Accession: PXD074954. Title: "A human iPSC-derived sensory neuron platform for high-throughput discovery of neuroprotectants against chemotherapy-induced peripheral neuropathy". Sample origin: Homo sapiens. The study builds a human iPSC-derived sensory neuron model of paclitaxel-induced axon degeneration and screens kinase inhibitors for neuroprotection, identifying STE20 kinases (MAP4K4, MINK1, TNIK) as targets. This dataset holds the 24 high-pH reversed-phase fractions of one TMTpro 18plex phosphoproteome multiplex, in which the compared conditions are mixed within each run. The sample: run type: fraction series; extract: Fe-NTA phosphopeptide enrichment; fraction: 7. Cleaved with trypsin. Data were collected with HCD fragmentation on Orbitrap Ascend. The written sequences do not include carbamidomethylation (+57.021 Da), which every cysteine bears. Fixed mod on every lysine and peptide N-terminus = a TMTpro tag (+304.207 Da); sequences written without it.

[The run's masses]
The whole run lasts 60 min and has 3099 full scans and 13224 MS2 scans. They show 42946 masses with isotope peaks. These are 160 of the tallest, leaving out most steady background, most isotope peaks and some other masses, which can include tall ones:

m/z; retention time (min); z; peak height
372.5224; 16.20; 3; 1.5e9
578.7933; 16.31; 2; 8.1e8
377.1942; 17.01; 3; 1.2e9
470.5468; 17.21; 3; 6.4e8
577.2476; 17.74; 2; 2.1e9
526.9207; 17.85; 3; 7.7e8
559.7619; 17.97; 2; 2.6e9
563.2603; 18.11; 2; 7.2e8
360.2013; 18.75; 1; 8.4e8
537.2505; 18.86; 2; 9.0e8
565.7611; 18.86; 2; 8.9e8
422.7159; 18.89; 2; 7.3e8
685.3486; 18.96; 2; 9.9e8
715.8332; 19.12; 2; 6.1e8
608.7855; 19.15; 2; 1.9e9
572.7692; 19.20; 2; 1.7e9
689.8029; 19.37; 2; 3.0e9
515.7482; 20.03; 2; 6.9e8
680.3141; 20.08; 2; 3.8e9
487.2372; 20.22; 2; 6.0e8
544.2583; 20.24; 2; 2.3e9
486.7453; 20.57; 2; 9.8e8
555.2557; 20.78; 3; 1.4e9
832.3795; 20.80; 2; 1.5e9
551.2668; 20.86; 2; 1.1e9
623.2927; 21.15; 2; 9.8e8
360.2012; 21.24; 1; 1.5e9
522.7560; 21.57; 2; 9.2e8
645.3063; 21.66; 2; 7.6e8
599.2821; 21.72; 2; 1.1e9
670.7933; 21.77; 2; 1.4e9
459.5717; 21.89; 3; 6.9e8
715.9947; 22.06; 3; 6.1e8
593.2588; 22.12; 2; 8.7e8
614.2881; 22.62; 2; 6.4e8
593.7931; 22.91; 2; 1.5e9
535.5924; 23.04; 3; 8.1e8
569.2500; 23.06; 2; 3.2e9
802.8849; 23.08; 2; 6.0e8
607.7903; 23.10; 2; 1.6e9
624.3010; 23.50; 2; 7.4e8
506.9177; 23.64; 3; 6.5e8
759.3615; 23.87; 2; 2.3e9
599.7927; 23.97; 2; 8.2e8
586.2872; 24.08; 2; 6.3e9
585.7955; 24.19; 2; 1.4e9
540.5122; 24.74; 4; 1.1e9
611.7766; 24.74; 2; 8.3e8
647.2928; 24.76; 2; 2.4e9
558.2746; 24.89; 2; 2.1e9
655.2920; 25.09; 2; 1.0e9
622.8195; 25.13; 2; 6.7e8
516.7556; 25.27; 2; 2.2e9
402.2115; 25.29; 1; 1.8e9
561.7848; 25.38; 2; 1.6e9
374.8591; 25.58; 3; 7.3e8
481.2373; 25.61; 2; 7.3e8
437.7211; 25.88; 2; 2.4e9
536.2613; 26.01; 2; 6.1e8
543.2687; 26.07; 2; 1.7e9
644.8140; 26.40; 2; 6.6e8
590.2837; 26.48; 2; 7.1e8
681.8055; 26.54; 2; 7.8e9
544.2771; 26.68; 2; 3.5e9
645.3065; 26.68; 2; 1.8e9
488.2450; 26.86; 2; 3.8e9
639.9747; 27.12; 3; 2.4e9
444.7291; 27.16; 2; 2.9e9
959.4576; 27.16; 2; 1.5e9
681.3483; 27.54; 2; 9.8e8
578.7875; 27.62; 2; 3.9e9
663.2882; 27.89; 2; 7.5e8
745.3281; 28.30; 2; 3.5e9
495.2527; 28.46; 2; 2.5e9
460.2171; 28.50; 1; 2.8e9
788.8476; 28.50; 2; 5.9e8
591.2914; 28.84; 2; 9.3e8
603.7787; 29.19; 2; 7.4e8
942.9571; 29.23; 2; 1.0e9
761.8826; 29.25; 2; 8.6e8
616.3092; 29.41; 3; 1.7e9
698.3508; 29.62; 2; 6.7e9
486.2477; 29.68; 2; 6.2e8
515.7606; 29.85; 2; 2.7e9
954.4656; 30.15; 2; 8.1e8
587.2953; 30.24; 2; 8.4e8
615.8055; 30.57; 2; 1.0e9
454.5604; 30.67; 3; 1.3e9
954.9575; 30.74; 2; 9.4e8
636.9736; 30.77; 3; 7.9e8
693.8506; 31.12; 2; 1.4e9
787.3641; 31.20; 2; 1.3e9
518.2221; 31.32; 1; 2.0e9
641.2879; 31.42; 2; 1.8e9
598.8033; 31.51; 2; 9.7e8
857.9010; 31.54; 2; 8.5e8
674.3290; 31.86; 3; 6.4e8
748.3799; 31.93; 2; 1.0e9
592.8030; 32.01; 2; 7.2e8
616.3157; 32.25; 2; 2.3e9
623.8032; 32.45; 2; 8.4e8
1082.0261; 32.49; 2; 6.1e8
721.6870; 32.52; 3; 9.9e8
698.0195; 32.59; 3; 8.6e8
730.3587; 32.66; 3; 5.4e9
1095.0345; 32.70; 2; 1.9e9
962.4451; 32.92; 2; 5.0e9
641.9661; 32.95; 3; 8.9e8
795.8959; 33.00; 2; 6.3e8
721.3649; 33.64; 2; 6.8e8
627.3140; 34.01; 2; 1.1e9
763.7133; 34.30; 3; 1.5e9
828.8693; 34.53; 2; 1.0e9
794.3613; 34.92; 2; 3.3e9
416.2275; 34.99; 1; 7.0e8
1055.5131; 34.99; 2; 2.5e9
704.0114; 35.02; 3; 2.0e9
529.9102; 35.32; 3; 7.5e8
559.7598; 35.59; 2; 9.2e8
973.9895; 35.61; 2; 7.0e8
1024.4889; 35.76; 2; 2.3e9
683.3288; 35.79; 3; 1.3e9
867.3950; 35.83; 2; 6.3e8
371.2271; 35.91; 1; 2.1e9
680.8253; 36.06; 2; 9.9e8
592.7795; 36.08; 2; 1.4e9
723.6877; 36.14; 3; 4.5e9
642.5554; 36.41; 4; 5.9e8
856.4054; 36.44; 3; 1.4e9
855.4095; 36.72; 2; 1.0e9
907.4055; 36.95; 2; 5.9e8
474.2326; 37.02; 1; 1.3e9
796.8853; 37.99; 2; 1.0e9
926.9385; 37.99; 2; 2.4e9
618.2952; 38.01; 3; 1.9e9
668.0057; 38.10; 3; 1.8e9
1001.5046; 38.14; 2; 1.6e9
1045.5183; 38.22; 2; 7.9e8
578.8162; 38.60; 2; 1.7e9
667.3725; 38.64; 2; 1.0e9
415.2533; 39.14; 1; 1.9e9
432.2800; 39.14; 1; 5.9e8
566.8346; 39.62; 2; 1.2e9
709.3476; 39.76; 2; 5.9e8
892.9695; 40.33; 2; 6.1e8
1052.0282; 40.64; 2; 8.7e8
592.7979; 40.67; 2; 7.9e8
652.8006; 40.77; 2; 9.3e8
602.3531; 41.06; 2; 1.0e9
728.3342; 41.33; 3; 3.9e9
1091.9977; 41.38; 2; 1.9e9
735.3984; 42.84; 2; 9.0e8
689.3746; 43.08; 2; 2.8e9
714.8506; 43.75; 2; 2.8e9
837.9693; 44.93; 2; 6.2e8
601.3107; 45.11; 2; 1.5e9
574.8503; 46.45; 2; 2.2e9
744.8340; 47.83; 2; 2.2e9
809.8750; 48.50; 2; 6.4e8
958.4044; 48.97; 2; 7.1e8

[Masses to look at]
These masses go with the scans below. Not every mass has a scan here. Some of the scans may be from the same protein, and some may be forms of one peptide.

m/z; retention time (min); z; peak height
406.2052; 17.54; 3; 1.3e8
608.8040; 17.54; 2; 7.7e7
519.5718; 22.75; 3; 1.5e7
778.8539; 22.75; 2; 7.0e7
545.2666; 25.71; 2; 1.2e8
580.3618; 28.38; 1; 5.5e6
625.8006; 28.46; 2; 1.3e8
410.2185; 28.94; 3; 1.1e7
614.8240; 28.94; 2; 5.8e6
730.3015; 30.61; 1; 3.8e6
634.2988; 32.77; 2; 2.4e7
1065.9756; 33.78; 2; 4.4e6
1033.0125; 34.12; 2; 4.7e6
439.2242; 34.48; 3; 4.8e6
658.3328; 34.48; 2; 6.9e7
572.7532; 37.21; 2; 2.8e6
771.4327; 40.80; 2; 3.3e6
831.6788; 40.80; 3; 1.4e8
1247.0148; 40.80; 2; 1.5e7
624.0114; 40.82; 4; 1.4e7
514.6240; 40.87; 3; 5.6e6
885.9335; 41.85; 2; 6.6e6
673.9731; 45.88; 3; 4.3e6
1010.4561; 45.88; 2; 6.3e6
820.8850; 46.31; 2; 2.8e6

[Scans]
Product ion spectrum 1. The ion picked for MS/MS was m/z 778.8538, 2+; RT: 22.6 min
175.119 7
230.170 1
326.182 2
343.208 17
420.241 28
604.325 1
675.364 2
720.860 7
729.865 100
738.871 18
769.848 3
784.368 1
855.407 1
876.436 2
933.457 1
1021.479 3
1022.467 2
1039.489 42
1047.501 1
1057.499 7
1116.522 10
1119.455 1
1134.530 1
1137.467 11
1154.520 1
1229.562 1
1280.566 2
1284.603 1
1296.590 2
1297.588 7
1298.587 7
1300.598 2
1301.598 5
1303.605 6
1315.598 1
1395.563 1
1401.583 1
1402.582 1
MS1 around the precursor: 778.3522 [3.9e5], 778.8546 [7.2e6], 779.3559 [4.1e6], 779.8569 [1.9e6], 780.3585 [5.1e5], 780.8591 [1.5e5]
Fragment assignments:
y1 +R 175.119
y3 +PA 343.208
y12 1137.467
b1 +D 420.241
b3 +PS 604.325
b4 +A 675.364
b6 +SN 876.436
b7 +G 933.457
b9 +GG 1047.501
y3-NH3 326.182
y9-H3PO4 784.368
y10-H3PO4 855.407
y12-H3PO4 1039.489
y12-H2O 1119.455
b10-H3PO4 1116.522
b12-H3PO4 1284.603
p-H3PO4^2 729.865
p-H2O^2 769.848
Matches:
1) DPSASNGGGS(+79.97)PAR: 0.99
From: Vinexin (SORBS3, O60504)

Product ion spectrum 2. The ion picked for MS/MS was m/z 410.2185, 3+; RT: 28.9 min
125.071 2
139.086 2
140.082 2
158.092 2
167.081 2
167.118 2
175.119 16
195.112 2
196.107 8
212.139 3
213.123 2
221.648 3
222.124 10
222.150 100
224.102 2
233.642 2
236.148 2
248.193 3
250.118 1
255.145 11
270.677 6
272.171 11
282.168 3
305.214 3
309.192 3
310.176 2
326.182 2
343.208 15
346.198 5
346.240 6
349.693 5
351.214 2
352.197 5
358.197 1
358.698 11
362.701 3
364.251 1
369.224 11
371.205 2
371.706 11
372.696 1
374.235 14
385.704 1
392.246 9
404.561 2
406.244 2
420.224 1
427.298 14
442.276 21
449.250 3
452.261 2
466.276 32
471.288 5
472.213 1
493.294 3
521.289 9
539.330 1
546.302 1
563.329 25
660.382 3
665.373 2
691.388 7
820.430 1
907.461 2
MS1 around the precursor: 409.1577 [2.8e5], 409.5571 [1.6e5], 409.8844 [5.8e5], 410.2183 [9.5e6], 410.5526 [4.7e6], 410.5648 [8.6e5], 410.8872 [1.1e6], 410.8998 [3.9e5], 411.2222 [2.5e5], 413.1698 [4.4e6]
Fragment assignments:
y1 +R 175.119
y2 +P 272.171
y3 +P 369.224
y4 +P 466.276
y4^2 233.642
y5 +P 563.329
y5^2 282.168
y6 +P 660.382
b1 +S(+79.97) 472.213
y1-NH3 158.092
y2-NH3 255.145
y3-H2O 351.214
y3-NH3 352.197
y4-NH3 449.250
y5-NH3 546.302
b2-H3PO4 471.288
tag ion 305.214
Matches:
1) S(+79.97)PPPPPPR: 0.99
From: SRC kinase signaling inhibitor 1 (SRCIN1, Q9C0H9) (or a close relative)

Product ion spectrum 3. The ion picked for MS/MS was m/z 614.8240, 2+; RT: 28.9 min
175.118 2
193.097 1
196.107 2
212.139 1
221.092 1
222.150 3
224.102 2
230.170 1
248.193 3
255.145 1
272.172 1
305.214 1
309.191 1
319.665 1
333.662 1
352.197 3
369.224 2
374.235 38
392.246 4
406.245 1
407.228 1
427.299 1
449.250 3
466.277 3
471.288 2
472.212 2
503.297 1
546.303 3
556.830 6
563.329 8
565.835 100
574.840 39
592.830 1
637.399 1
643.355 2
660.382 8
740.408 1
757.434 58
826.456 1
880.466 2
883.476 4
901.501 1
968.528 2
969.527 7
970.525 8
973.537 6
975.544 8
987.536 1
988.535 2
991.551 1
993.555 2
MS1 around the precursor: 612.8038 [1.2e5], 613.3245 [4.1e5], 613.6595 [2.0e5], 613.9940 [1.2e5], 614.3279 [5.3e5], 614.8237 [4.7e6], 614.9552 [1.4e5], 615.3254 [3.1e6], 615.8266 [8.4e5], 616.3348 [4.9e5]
The same neutral mass as scan 2, at another charge and at about the same time. The peaks in common include that scan's b1, y1, y2, y3, y4, y5 and y6.
Fragment assignments:
y1 +R 175.118
y2 +P 272.172
y3 +P 369.224
y4 +P 466.277
y5 +P 563.329
y6 +P 660.382
y7 +P 757.434
b1 +S(+79.97) 472.212
y2-NH3 255.145
y3-NH3 352.197
y4-NH3 449.250
y5-NH3 546.303
y6-NH3 643.355
y7-NH3 740.408
b2-H3PO4 471.288
p-H3PO4^2 565.835
tag ion 305.214
Matches:
1) S(+79.97)PPPPPPR: 0.99
From: SRC kinase signaling inhibitor 1 (SRCIN1, Q9C0H9) (or a close relative)

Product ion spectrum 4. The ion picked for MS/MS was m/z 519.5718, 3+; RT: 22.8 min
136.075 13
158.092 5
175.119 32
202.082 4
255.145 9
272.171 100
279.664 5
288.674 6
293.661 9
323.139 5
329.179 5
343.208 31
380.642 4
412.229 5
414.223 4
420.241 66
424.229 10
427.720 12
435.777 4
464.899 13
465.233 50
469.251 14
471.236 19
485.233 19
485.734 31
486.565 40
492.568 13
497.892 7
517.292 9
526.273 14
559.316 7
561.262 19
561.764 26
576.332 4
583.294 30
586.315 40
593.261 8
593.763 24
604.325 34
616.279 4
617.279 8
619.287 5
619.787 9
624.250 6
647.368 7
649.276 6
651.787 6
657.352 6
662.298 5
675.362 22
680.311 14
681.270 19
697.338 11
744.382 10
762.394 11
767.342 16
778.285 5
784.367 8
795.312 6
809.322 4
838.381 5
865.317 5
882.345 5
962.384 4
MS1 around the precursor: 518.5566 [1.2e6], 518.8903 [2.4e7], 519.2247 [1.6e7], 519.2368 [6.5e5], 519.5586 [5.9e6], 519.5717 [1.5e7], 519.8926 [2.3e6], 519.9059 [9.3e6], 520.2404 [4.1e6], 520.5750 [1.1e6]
The same neutral mass as scan 1, at another charge and at about the same time. The peaks in common include scan 1's b1, b3, b4, y1 and y3.
Fragment assignments:
y1 +R 175.119
y3 +PA 343.208
y6 +GGS(+79.97) 624.250
y7 +G 681.270
y8 +N 795.312
y9 +S 882.345
b1 +D 420.241
b2 +P 517.292
b3 +S 604.325
b4 +A 675.362
b5 +S 762.394
y1-NH3 158.092
y4-H3PO4 412.229
y5-H3PO4 469.251
y6-H3PO4 526.273
y7-H3PO4 583.294
y8-H3PO4 697.338
y8-NH3 778.285
y9-H3PO4 784.367
y9-NH3 865.317
b3-H2O 586.315
b4-H2O 657.352
b5-H2O 744.382
a3 576.332
a4 647.368
internal SN 202.082
Matches:
1) DPSASNGGGS(+79.97)PAR: 0.95
From: Vinexin (SORBS3, O60504)

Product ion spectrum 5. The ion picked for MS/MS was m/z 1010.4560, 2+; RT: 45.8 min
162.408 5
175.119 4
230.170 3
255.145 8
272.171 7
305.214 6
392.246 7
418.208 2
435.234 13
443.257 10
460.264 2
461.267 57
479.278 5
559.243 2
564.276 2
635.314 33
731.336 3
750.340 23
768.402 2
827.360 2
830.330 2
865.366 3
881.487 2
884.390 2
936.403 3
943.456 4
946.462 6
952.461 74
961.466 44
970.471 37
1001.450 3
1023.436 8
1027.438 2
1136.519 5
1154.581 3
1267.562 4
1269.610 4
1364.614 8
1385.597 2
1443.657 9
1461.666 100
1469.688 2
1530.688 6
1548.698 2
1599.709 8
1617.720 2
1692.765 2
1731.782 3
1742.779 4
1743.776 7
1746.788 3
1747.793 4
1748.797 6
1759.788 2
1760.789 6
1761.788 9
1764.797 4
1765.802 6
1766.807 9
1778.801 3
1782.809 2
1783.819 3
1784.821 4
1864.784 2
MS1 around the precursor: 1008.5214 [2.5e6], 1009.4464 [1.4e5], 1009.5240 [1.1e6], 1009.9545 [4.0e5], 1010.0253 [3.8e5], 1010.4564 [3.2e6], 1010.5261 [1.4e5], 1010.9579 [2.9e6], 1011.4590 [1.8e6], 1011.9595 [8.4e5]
Fragment assignments:
y1 +R 175.119
y2 +P 272.171
y3 +Y 435.234
y4 +E 564.276
y5 +A 635.314
y6 +D 750.340
y7 +D 865.366
y8 +A 936.403
y9 +S 1023.436
y10 +L 1136.519
y11 +M 1267.562
y12 +P 1364.614
y13 +P 1461.666
y13^2 731.336
b1 +S 392.246
b2 +S(+79.97) 559.243
b5 +PPM 884.390
b10 1385.597
y2-NH3 255.145
y3-NH3 418.208
y13-H2O 1443.657
y14-H3PO4 1530.688
b2-H3PO4 461.267
p-H3PO4^2 961.466
p-H2O^2 1001.450
tag ion 305.214
Matches:
1) SS(+79.97)PPMLSADDAEYPR: 0.99
From: SRC kinase signaling inhibitor 1 (SRCIN1, Q9C0H9)

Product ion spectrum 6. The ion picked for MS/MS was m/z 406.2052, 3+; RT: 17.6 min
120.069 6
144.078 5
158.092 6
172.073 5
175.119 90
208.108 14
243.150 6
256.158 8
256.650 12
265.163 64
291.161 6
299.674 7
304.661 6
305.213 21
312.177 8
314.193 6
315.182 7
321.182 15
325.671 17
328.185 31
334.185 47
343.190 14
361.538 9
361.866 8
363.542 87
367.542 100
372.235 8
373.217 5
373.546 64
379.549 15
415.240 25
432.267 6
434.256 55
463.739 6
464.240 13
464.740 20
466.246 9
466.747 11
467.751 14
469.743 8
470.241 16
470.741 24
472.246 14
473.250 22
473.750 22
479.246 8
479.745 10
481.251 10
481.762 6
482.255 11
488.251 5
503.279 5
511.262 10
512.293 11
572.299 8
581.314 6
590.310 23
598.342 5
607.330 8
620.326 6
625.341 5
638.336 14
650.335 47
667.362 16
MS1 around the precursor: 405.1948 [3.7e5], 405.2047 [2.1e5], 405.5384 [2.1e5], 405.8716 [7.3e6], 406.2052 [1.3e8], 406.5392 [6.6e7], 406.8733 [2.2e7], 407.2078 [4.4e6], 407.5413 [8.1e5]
Fragment assignments:
y1 +R 175.119
y3 +TR 432.267
y4^2 +P 265.163
b1 +E 434.256
y1-NH3 158.092
y2-NH3 314.193
y3-NH3 415.240
y4-NH3 512.293
y4-H2O^2 256.158
y4-NH3^2 256.650
y5-H3PO4 598.342
y5-H3PO4^2 299.674
y6-H3PO4^2 343.190
b2-H2O 503.279
b3-H3PO4 590.310
p-H3PO4^3 373.546
tag ion 305.213
Matches:
1) ESS(+79.97)PTRR: 0.90
2) ES(+79.97)SPTRR: 0.10
From: SRC kinase signaling inhibitor 1 (SRCIN1, Q9C0H9) (or a close relative)

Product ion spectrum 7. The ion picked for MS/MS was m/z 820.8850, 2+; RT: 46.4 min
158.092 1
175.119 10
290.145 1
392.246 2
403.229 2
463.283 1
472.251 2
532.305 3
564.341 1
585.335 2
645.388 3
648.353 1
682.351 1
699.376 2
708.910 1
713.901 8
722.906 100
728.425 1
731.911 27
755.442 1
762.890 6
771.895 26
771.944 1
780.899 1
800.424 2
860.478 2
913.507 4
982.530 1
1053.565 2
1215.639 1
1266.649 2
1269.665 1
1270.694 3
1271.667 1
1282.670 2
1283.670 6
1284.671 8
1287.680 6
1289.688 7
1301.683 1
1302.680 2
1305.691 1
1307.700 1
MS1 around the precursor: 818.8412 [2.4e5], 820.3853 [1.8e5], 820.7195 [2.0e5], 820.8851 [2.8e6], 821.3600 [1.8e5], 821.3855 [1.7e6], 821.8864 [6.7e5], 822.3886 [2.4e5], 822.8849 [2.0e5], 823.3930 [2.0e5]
Fragment assignments:
y1 +R 175.119
y2 +D 290.145
y3 +L 403.229
b1 +S 392.246
b2 +A 463.283
y1-NH3 158.092
y4-H3PO4 472.251
y5-H3PO4 585.335
y6-H3PO4 699.376
y7-H3PO4 800.424
y8-H3PO4 913.507
b3-H3PO4 532.305
b4-H3PO4 645.388
b6-H3PO4 860.478
p-H3PO4^2 771.895
Matches:
1) SAS(+79.97)ITNLS(+79.97)LDR: 0.99
From: 1-phosphatidylinositol 3-phosphate 5-kinase (PIKFYVE, Q9Y2I7)

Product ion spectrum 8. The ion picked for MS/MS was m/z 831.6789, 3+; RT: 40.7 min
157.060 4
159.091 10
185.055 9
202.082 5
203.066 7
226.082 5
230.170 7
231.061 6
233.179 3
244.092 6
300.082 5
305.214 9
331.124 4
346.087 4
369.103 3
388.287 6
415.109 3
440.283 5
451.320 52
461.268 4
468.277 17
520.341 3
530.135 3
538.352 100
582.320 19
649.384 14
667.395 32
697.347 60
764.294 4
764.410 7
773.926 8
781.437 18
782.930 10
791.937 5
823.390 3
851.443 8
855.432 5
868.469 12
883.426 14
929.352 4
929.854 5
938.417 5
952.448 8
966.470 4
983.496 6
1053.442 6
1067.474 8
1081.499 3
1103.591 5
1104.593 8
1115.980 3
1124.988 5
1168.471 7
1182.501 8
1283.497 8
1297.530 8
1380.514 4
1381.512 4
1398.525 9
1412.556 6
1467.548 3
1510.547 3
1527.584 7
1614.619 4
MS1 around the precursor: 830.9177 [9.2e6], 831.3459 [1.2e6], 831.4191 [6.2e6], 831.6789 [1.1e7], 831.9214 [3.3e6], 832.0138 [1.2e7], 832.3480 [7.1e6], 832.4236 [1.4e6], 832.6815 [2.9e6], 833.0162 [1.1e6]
Fragment assignments:
y1 +K 451.320
y2 +S 538.352
y3 +E 667.395
y4 +N 781.437
y5 +S 868.469
y6 +D 983.496
b1 +Y 468.277
b2 +N 582.320
b3 +D 697.347
b4 +W 883.426
y2-H2O 520.341
y3-H2O 649.384
y4-NH3 764.410
y5-NH3 851.443
y6-NH3 966.470
y7-NH3 1081.499
b5-H3PO4 952.448
b6-H3PO4 1067.474
b7-H3PO4 1182.501
b8-H3PO4 1297.530
b9-H3PO4 1412.556
b10-H3PO4 1527.584
b11-H3PO4 1614.619
a1 440.283
a4 855.432
internal DS-H2O 185.055
internal SN 202.082
internal DS 203.066
internal NE-H2O 226.082
internal DD 231.061
internal NE 244.092
internal SNE 331.124
internal DDD 346.087
Imm-W 159.091
tag ion 305.214
Matches:
1) YNDWS(+79.97)DDDDDSNESK: 0.99
From: Armadillo repeat-containing X-linked protein 3 (ARMCX3, Q9UH62)

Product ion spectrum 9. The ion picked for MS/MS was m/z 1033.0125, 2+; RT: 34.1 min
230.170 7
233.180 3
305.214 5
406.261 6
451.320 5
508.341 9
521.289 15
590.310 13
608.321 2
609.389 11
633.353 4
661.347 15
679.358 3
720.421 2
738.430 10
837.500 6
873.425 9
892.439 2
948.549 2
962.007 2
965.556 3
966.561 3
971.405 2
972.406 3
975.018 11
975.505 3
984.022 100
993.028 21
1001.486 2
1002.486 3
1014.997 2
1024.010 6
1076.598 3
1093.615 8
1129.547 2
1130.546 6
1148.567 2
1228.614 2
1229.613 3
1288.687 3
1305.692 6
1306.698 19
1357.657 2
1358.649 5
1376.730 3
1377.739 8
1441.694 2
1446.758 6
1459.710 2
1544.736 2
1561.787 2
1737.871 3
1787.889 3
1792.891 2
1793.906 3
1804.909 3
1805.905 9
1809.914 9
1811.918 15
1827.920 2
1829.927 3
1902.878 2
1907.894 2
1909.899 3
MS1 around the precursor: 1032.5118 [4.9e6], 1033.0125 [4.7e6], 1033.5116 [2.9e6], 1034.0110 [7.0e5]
Fragment assignments:
y1 +K 451.320
y2 +G 508.341
y3 +T 609.389
y4 +E 738.430
y5 +V 837.500
y6 +Q 965.556
y7 +Q 1093.615
y9 +PD 1305.692
y10 +A 1376.730
b1 +T 406.261
b2 +D 521.289
b6 971.405
y4-H2O 720.421
y7-NH3 1076.598
b3-H3PO4 590.310
b4-H3PO4 661.347
b6-H3PO4 873.425
b7-H3PO4 1001.486
b8-H3PO4 1129.547
b9-H3PO4 1228.614
b10-H3PO4 1357.657
tag ion 305.214
y6 isotope 966.561
b6 isotope 972.406
b7-H3PO4 isotope 1002.486
b8-H3PO4 isotope 1130.546
b9-H3PO4 isotope 1229.613
y9 isotope 1306.698
b10-H3PO4 isotope 1358.649
y10 isotope 1377.739
Matches:
1) TDS(+79.97)APDQQVETGK as its M+1 isotope: 0.99
From: Rho GTPase-activating protein 21 (ARHGAP21, Q5T5U3)

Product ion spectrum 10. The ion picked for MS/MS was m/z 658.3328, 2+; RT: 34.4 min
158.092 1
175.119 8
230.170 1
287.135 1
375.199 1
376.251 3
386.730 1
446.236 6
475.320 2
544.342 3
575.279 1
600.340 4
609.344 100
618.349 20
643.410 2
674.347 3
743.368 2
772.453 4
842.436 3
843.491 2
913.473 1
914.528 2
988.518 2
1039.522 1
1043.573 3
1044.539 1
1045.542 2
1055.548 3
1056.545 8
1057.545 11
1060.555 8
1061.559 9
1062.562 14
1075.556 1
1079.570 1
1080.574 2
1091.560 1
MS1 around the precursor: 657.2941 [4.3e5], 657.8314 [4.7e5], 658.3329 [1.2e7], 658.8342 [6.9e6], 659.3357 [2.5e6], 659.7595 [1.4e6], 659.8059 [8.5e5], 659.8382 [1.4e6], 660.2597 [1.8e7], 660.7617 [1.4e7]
Fragment assignments:
y1 +R 175.119
y3 +AE 375.199
y4 +A 446.236
y5 +E 575.279
y6 +V 674.347
b1 +A 376.251
b2 +V 475.320
y1-NH3 158.092
y2-NH3 287.135
y7-H3PO4 743.368
y8-H3PO4 842.436
b3-H3PO4 544.342
b4-H3PO4 643.410
b5-H3PO4 772.453
b6-H3PO4 843.491
b7-H3PO4 914.528
b8-H3PO4 1043.573
p-H3PO4^2 609.344
Matches:
1) AVS(+79.97)VEAAER: 0.99
From: SRC kinase signaling inhibitor 1 (SRCIN1, Q9C0H9)

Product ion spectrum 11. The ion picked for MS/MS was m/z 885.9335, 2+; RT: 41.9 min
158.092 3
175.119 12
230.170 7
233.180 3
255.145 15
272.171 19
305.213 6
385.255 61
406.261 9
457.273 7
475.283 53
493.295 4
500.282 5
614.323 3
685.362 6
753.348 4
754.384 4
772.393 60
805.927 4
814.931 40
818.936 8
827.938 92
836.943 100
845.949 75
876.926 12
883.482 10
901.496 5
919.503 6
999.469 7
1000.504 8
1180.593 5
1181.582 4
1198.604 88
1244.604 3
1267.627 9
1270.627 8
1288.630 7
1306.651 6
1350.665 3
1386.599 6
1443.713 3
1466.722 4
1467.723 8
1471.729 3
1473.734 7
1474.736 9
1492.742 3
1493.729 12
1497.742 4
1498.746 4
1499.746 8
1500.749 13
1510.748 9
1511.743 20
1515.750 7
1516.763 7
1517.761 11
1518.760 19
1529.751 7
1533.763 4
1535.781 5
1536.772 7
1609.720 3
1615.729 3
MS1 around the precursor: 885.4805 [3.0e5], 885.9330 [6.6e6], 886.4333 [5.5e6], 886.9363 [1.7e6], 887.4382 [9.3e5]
Fragment assignments:
y1 +R 175.119
y2 +P 272.171
y3 +L 385.255
y4 +D 500.282
y5 +N 614.323
y6 +A 685.362
y7 +S 772.393
y9 +LD 1000.504
y11 +PT 1198.604
b1 +T 406.261
b6 999.469
b10 1386.599
y1-NH3 158.092
y2-NH3 255.145
y7-H2O 754.384
y11-H2O 1180.593
y11-NH3 1181.582
y12-H3PO4 1267.627
b2-H3PO4 475.283
b4-H2O 753.348
b6-H3PO4 901.496
b10-H3PO4 1288.630
p-H3PO4^2 836.943
p-H2O^2 876.926
tag ion 305.213
Matches:
1) TS(+79.97)PTLDSANDLPR: 0.99
From: 1-phosphatidylinositol 3-phosphate 5-kinase (PIKFYVE, Q9Y2I7)

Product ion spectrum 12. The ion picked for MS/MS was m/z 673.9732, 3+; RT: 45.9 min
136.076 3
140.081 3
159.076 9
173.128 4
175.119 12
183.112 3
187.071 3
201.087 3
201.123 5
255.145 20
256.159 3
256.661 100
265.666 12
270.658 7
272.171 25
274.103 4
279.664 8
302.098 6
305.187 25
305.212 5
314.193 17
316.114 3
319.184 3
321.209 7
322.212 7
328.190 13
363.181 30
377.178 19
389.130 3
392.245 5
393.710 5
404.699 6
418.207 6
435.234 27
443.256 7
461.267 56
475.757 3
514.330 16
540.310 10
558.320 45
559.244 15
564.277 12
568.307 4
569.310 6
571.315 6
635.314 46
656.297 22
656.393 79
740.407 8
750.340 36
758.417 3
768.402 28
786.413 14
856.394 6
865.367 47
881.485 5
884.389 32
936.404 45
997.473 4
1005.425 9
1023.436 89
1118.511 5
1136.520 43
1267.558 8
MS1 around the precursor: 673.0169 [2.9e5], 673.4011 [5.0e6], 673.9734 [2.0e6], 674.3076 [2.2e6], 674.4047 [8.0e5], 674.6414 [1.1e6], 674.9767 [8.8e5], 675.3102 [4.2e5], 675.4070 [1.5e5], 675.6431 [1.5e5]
Same neutral mass as scan 5, in a different charge state and at about the same time. The peaks in common include scan 5's y4, y5, y6, y7, y8, y9, y10 and y11.
Fragment assignments:
y1 +R 175.119
y2 +P 272.171
y3 +Y 435.234
y4 +E 564.277
y5 +A 635.314
y6 +D 750.340
y7 +D 865.367
y8 +A 936.404
y9 +S 1023.436
y10 +L 1136.520
y11 +M 1267.558
b1 +S 392.245
b2 +S(+79.97) 559.244
b3 +P 656.297
b5 +PM 884.389
b6 +L 997.473
y2-NH3 255.145
y3-NH3 418.207
y9-H2O 1005.425
y10-H2O 1118.511
b2-H3PO4 461.267
b3-H3PO4 558.320
b5-H3PO4 786.413
a5 856.394
internal SA 159.076
internal LS-CO 173.128
internal LS-H2O 183.112
internal AD 187.071
internal AE 201.087
internal LS 201.123
internal SAD 274.103
internal ADD 302.098
internal DAE 316.114
internal SADD 389.130
Imm-Y 136.076
tag ion 305.212
Matches:
1) SS(+79.97)PPMLSADDAEYPR: 0.98
From: SRC kinase signaling inhibitor 1 (SRCIN1, Q9C0H9)

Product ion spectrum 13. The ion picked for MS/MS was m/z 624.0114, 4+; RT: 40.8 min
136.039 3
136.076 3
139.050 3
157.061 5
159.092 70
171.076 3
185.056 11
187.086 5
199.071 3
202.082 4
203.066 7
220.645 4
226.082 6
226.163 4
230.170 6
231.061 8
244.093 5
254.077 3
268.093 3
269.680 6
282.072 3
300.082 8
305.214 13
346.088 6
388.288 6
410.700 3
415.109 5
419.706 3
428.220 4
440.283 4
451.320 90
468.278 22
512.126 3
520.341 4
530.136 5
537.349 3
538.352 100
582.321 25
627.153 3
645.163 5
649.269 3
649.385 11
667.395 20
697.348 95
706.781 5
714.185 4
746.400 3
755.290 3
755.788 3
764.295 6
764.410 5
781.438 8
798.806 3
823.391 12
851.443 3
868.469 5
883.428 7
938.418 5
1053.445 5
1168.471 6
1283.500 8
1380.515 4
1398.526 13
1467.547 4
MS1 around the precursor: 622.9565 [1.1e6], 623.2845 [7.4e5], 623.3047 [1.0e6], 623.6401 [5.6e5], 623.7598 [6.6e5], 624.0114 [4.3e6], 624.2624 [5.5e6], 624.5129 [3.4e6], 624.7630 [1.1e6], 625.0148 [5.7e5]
Same neutral mass as scan 8, at another charge and at about the same time. The peaks in common include scan 8's b2, b3, b4, y1, y2, y3, y4 and y5.
Fragment assignments:
y1 +K 451.320
y1^2 226.163
y2 +S 538.352
y2^2 269.680
y3 +E 667.395
y4 +N 781.438
y5 +S 868.469
b1 +Y 468.278
b2 +N 582.321
b3 +D 697.348
b4 +W 883.428
y2-H2O 520.341
y3-H2O 649.385
y4-NH3 764.410
y5-NH3 851.443
a1 440.283
internal DS-H2O 185.056
internal SN 202.082
internal DS 203.066
internal NE-H2O 226.082
internal DD 231.061
internal NE 244.093
internal DDD 346.088
Imm-Y 136.076
Imm-W 159.092
tag ion 305.214
Matches:
1) YNDWS(+79.97)DDDDDSNESK: 0.99
From: Armadillo repeat-containing X-linked protein 3 (ARMCX3, Q9UH62)

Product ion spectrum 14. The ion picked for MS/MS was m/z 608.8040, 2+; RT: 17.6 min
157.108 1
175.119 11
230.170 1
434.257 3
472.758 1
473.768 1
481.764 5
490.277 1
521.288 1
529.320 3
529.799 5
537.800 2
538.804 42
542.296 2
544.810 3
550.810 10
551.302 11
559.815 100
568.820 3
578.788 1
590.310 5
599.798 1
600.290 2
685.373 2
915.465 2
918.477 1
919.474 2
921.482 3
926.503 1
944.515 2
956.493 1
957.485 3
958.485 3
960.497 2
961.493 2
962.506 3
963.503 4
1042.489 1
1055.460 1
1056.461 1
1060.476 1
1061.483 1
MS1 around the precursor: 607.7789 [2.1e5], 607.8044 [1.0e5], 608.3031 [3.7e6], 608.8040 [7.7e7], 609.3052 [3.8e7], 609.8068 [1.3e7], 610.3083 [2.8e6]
Fragment assignments:
y1 +R 175.119
y4 +PTR 529.320
b1 +E 434.257
b2 +S 521.288
b6 1042.489
y1-H2O 157.108
y6-H3PO4 685.373
b3-H3PO4 590.310
b6-H3PO4 944.515
b6-H3PO4^2 472.758
p-H3PO4^2 559.815
p-H2O^2 599.798
p-NH3^2 600.290
Matches:
1) ESS(+79.97)PTRR: 0.95
From: SRC kinase signaling inhibitor 1 (SRCIN1, Q9C0H9) (or a close relative)

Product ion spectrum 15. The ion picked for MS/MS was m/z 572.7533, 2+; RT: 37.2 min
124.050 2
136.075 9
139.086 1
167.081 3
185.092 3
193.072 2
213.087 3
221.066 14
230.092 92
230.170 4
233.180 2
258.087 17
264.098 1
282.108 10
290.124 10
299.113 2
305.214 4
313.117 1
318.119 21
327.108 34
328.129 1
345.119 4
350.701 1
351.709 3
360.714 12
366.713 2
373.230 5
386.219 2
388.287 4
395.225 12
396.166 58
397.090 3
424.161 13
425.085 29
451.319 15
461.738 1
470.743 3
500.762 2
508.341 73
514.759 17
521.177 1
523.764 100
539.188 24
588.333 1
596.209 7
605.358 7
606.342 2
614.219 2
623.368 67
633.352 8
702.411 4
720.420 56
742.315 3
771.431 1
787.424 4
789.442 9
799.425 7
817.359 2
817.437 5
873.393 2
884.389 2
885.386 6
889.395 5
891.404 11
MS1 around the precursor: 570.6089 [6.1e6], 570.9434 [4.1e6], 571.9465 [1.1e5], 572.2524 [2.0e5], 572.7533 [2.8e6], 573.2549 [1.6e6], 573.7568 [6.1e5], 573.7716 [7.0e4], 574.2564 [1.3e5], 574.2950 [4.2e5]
Fragment assignments: no assignments
Matches: no reliable match

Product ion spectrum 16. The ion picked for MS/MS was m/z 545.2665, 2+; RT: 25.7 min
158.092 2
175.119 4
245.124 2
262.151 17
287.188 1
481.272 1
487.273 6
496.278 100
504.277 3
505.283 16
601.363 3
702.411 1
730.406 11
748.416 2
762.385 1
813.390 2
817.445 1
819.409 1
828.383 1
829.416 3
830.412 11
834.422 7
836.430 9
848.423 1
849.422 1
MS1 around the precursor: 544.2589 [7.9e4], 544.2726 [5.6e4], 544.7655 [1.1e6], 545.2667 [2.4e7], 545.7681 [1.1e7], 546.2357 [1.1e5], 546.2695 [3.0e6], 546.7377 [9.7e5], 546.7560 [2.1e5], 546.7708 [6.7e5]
Fragment assignments:
y1 +R 175.119
y2 +S 262.151
y4 +LE 504.277
b5 828.383
y1-NH3 158.092
y2-NH3 245.124
b4-H3PO4 601.363
b5-H3PO4 730.406
b6-H3PO4 817.445
p-H3PO4^2 496.278
Matches:
1) GGS(+79.97)LESR: 0.99
From: Proline and serine-rich protein 2 (PROSER2, Q86WR7)

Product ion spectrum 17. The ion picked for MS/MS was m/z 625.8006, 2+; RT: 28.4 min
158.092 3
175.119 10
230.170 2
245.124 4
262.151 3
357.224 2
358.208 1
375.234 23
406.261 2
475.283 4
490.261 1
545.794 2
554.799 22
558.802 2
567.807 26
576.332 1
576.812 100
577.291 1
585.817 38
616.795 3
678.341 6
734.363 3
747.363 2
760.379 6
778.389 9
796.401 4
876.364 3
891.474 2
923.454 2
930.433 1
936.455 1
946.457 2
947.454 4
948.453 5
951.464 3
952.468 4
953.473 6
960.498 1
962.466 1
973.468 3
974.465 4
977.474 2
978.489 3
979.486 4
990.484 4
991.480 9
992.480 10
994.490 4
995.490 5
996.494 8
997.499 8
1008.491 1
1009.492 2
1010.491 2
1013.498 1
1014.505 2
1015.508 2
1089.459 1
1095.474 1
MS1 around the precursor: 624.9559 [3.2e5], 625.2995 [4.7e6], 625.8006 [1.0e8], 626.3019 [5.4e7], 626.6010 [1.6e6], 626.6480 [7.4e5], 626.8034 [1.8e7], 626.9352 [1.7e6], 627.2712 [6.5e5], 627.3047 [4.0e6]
Fragment assignments:
y1 +R 175.119
y2 +S 262.151
y3 +L 375.234
y4 +D 490.261
y5 +S 577.291
y6 +T 678.341
b1 +T 406.261
b5 876.364
y1-NH3 158.092
y2-NH3 245.124
y3-H2O 357.224
y3-NH3 358.208
y7-H3PO4 747.363
b2-H3PO4 475.283
b3-H3PO4 576.332
b5-H3PO4 778.389
b6-H3PO4 891.474
p-H3PO4^2 576.812
p-H2O^2 616.795
Matches:
1) TS(+79.97)TSDLSR: 0.98
From: Rho GTPase-activating protein 21 (ARHGAP21, Q5T5U3)

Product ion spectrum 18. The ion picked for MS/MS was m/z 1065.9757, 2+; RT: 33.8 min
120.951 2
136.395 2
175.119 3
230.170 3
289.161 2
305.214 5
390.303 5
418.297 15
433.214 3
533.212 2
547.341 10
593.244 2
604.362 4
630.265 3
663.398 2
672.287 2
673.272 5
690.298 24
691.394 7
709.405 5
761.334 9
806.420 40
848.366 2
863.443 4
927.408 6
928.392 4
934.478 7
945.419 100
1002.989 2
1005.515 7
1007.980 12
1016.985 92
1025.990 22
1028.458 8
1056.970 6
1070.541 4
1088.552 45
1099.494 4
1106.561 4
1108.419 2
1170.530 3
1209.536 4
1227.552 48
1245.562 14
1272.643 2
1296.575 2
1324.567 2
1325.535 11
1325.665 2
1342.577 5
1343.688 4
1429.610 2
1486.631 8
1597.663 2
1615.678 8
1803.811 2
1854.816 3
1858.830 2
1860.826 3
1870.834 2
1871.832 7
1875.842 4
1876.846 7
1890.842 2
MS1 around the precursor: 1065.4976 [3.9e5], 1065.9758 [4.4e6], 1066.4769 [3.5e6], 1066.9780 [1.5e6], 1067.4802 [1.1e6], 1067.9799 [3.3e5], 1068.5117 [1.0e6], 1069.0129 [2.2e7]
Fragment assignments:
y1 +R 175.119
y3 +GG 289.161
y5 +GS 433.214
y6 +C 593.244
y7 +P 690.298
y8 +A 761.334
y9 +S 848.366
y10 +P 945.419
y14 1245.562
b1 +I 418.297
b2 +E 547.341
b3 +G 604.362
y7-H2O 672.287
y7-NH3 673.272
y10-H2O 927.408
y10-NH3 928.392
y11-H2O 1028.458
y12-H2O 1099.494
y13-H2O 1170.530
y14-H2O 1227.552
y15-H2O 1342.577
y16-H3PO4 1429.610
y17-H3PO4 1486.631
y18-H3PO4 1615.678
b9-H3PO4 1088.552
b11-H3PO4 1272.643
a1 390.303
p-H3PO4^2 1016.985
p-H2O^2 1056.970
tag ion 305.214
Matches:
1) IEGS(+79.97)N(+0.98)GAATPSAPCGSGGR: 0.90
From: SRC kinase signaling inhibitor 1 (SRCIN1, Q9C0H9)

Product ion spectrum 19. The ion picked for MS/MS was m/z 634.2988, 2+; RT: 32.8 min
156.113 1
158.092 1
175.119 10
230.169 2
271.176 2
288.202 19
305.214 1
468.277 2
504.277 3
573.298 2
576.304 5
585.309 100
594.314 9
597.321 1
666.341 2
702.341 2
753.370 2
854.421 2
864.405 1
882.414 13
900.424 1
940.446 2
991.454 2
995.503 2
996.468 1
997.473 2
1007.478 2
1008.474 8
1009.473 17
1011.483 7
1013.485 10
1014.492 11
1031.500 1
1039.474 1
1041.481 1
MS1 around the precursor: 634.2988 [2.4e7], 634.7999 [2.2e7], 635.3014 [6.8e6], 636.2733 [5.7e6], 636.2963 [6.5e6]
Fragment assignments:
y1 +R 175.119
y2 +I 288.202
y4 +SE 504.277
b1 +Y 468.277
b2 +E 597.321
y1-NH3 158.092
y2-NH3 271.176
y5-H3PO4 573.298
y6-H3PO4 702.341
b3-H3PO4 666.341
b4-H3PO4 753.370
b5-H3PO4 882.414
b6-H3PO4 995.503
p-H3PO4^2 585.309
tag ion 305.214
Matches:
1) YES(+79.97)SEIR: 0.98
From: Protein disulfide isomerase CRELD2 (CRELD2, Q6UXH1)

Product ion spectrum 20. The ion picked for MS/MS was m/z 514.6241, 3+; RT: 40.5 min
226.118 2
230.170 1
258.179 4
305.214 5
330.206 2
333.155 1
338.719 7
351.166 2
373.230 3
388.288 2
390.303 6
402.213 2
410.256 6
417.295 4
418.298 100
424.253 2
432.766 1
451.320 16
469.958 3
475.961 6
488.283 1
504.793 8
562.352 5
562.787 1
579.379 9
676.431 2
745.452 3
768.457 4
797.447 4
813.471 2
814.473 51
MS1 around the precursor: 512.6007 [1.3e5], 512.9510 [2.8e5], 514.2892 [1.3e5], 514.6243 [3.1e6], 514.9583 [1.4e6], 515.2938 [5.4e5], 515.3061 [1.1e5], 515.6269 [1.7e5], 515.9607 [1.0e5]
Fragment assignments:
y1 +K 451.320
y2 +Q 579.379
y3 +P 676.431
y3^2 338.719
y7^2 562.787
b1 +L 418.298
y2-NH3 562.352
y3-NH3^2 330.206
y4-H3PO4 745.452
y4-H3PO4^2 373.230
b5-H3PO4 768.457
a1 390.303
internal PQ 226.118
tag ion 305.214
Matches:
1) LPPSS(+79.97)PQK: 0.90
2) LPPS(+79.97)SPQK: 0.05
From: SRC kinase signaling inhibitor 1 (SRCIN1, Q9C0H9)

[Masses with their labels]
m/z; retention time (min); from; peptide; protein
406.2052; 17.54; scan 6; ESS(+79.97)PTRR (site uncertain); SRCIN1 (or a close relative)
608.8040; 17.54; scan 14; ESS(+79.97)PTRR; SRCIN1 (or a close relative)
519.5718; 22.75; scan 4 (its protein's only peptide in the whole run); DPSASNGGGS(+79.97)PAR; SORBS3 (rests on one peptide)
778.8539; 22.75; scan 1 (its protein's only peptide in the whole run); DPSASNGGGS(+79.97)PAR; SORBS3 (rests on one peptide)
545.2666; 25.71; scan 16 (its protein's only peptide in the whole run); GGS(+79.97)LESR; PROSER2 (rests on one peptide)
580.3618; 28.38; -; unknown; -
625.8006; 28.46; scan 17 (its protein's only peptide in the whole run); TS(+79.97)TSDLSR; ARHGAP21 (rests on one peptide)
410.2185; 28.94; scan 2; S(+79.97)PPPPPPR; SRCIN1 (or a close relative)
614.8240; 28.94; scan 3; S(+79.97)PPPPPPR; SRCIN1 (or a close relative)
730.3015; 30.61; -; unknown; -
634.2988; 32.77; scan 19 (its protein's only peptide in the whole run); YES(+79.97)SEIR; CRELD2 (rests on one peptide)
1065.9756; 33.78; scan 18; IEGS(+79.97)N(+0.98)GAATPSAPCGSGGR; SRCIN1
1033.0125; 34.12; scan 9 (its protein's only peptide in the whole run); TDS(+79.97)APDQQVETGK as its M+1 isotope; ARHGAP21 (rests on one peptide)
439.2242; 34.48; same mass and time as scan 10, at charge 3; AVS(+79.97)VEAAER; SRCIN1
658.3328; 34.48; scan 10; AVS(+79.97)VEAAER; SRCIN1
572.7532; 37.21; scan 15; unknown; -
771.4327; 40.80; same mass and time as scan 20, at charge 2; LPPSS(+79.97)PQK (site uncertain); SRCIN1
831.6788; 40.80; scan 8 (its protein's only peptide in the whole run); YNDWS(+79.97)DDDDDSNESK; ARMCX3 (rests on one peptide)
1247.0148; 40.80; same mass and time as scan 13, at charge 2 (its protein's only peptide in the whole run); YNDWS(+79.97)DDDDDSNESK; ARMCX3 (rests on one peptide)
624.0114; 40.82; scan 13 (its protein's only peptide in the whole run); YNDWS(+79.97)DDDDDSNESK; ARMCX3 (rests on one peptide)
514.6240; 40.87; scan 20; LPPSS(+79.97)PQK (site uncertain); SRCIN1
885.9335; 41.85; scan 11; TS(+79.97)PTLDSANDLPR; PIKFYVE
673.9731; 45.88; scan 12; SS(+79.97)PPMLSADDAEYPR; SRCIN1
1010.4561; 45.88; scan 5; SS(+79.97)PPMLSADDAEYPR; SRCIN1
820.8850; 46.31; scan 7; SAS(+79.97)ITNLS(+79.97)LDR; PIKFYVE

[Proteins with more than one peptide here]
- Scans 2, 3, 5, 6, 10, 12, 14, 18 and 20: 6 peptides of SRC kinase signaling inhibitor 1 (SRCIN1, Q9C0H9). These scans cover residues 12-26, 287-293, 470-477, 601-619, 905-913 and 1003-1010 of its 1183 residues. 2 of the peptides could also come from a close relative.
- Scans 7 and 11: 2 peptides of 1-phosphatidylinositol 3-phosphate 5-kinase (PIKFYVE, Q9Y2I7). These scans cover residues 7-19 and 305-315 of its 2098 residues.
- Scans 9 and 17: 2 peptides of Rho GTPase-activating protein 21 (ARHGAP21, Q5T5U3). These scans cover residues 669-681 and 1860-1867 of its 1958 residues.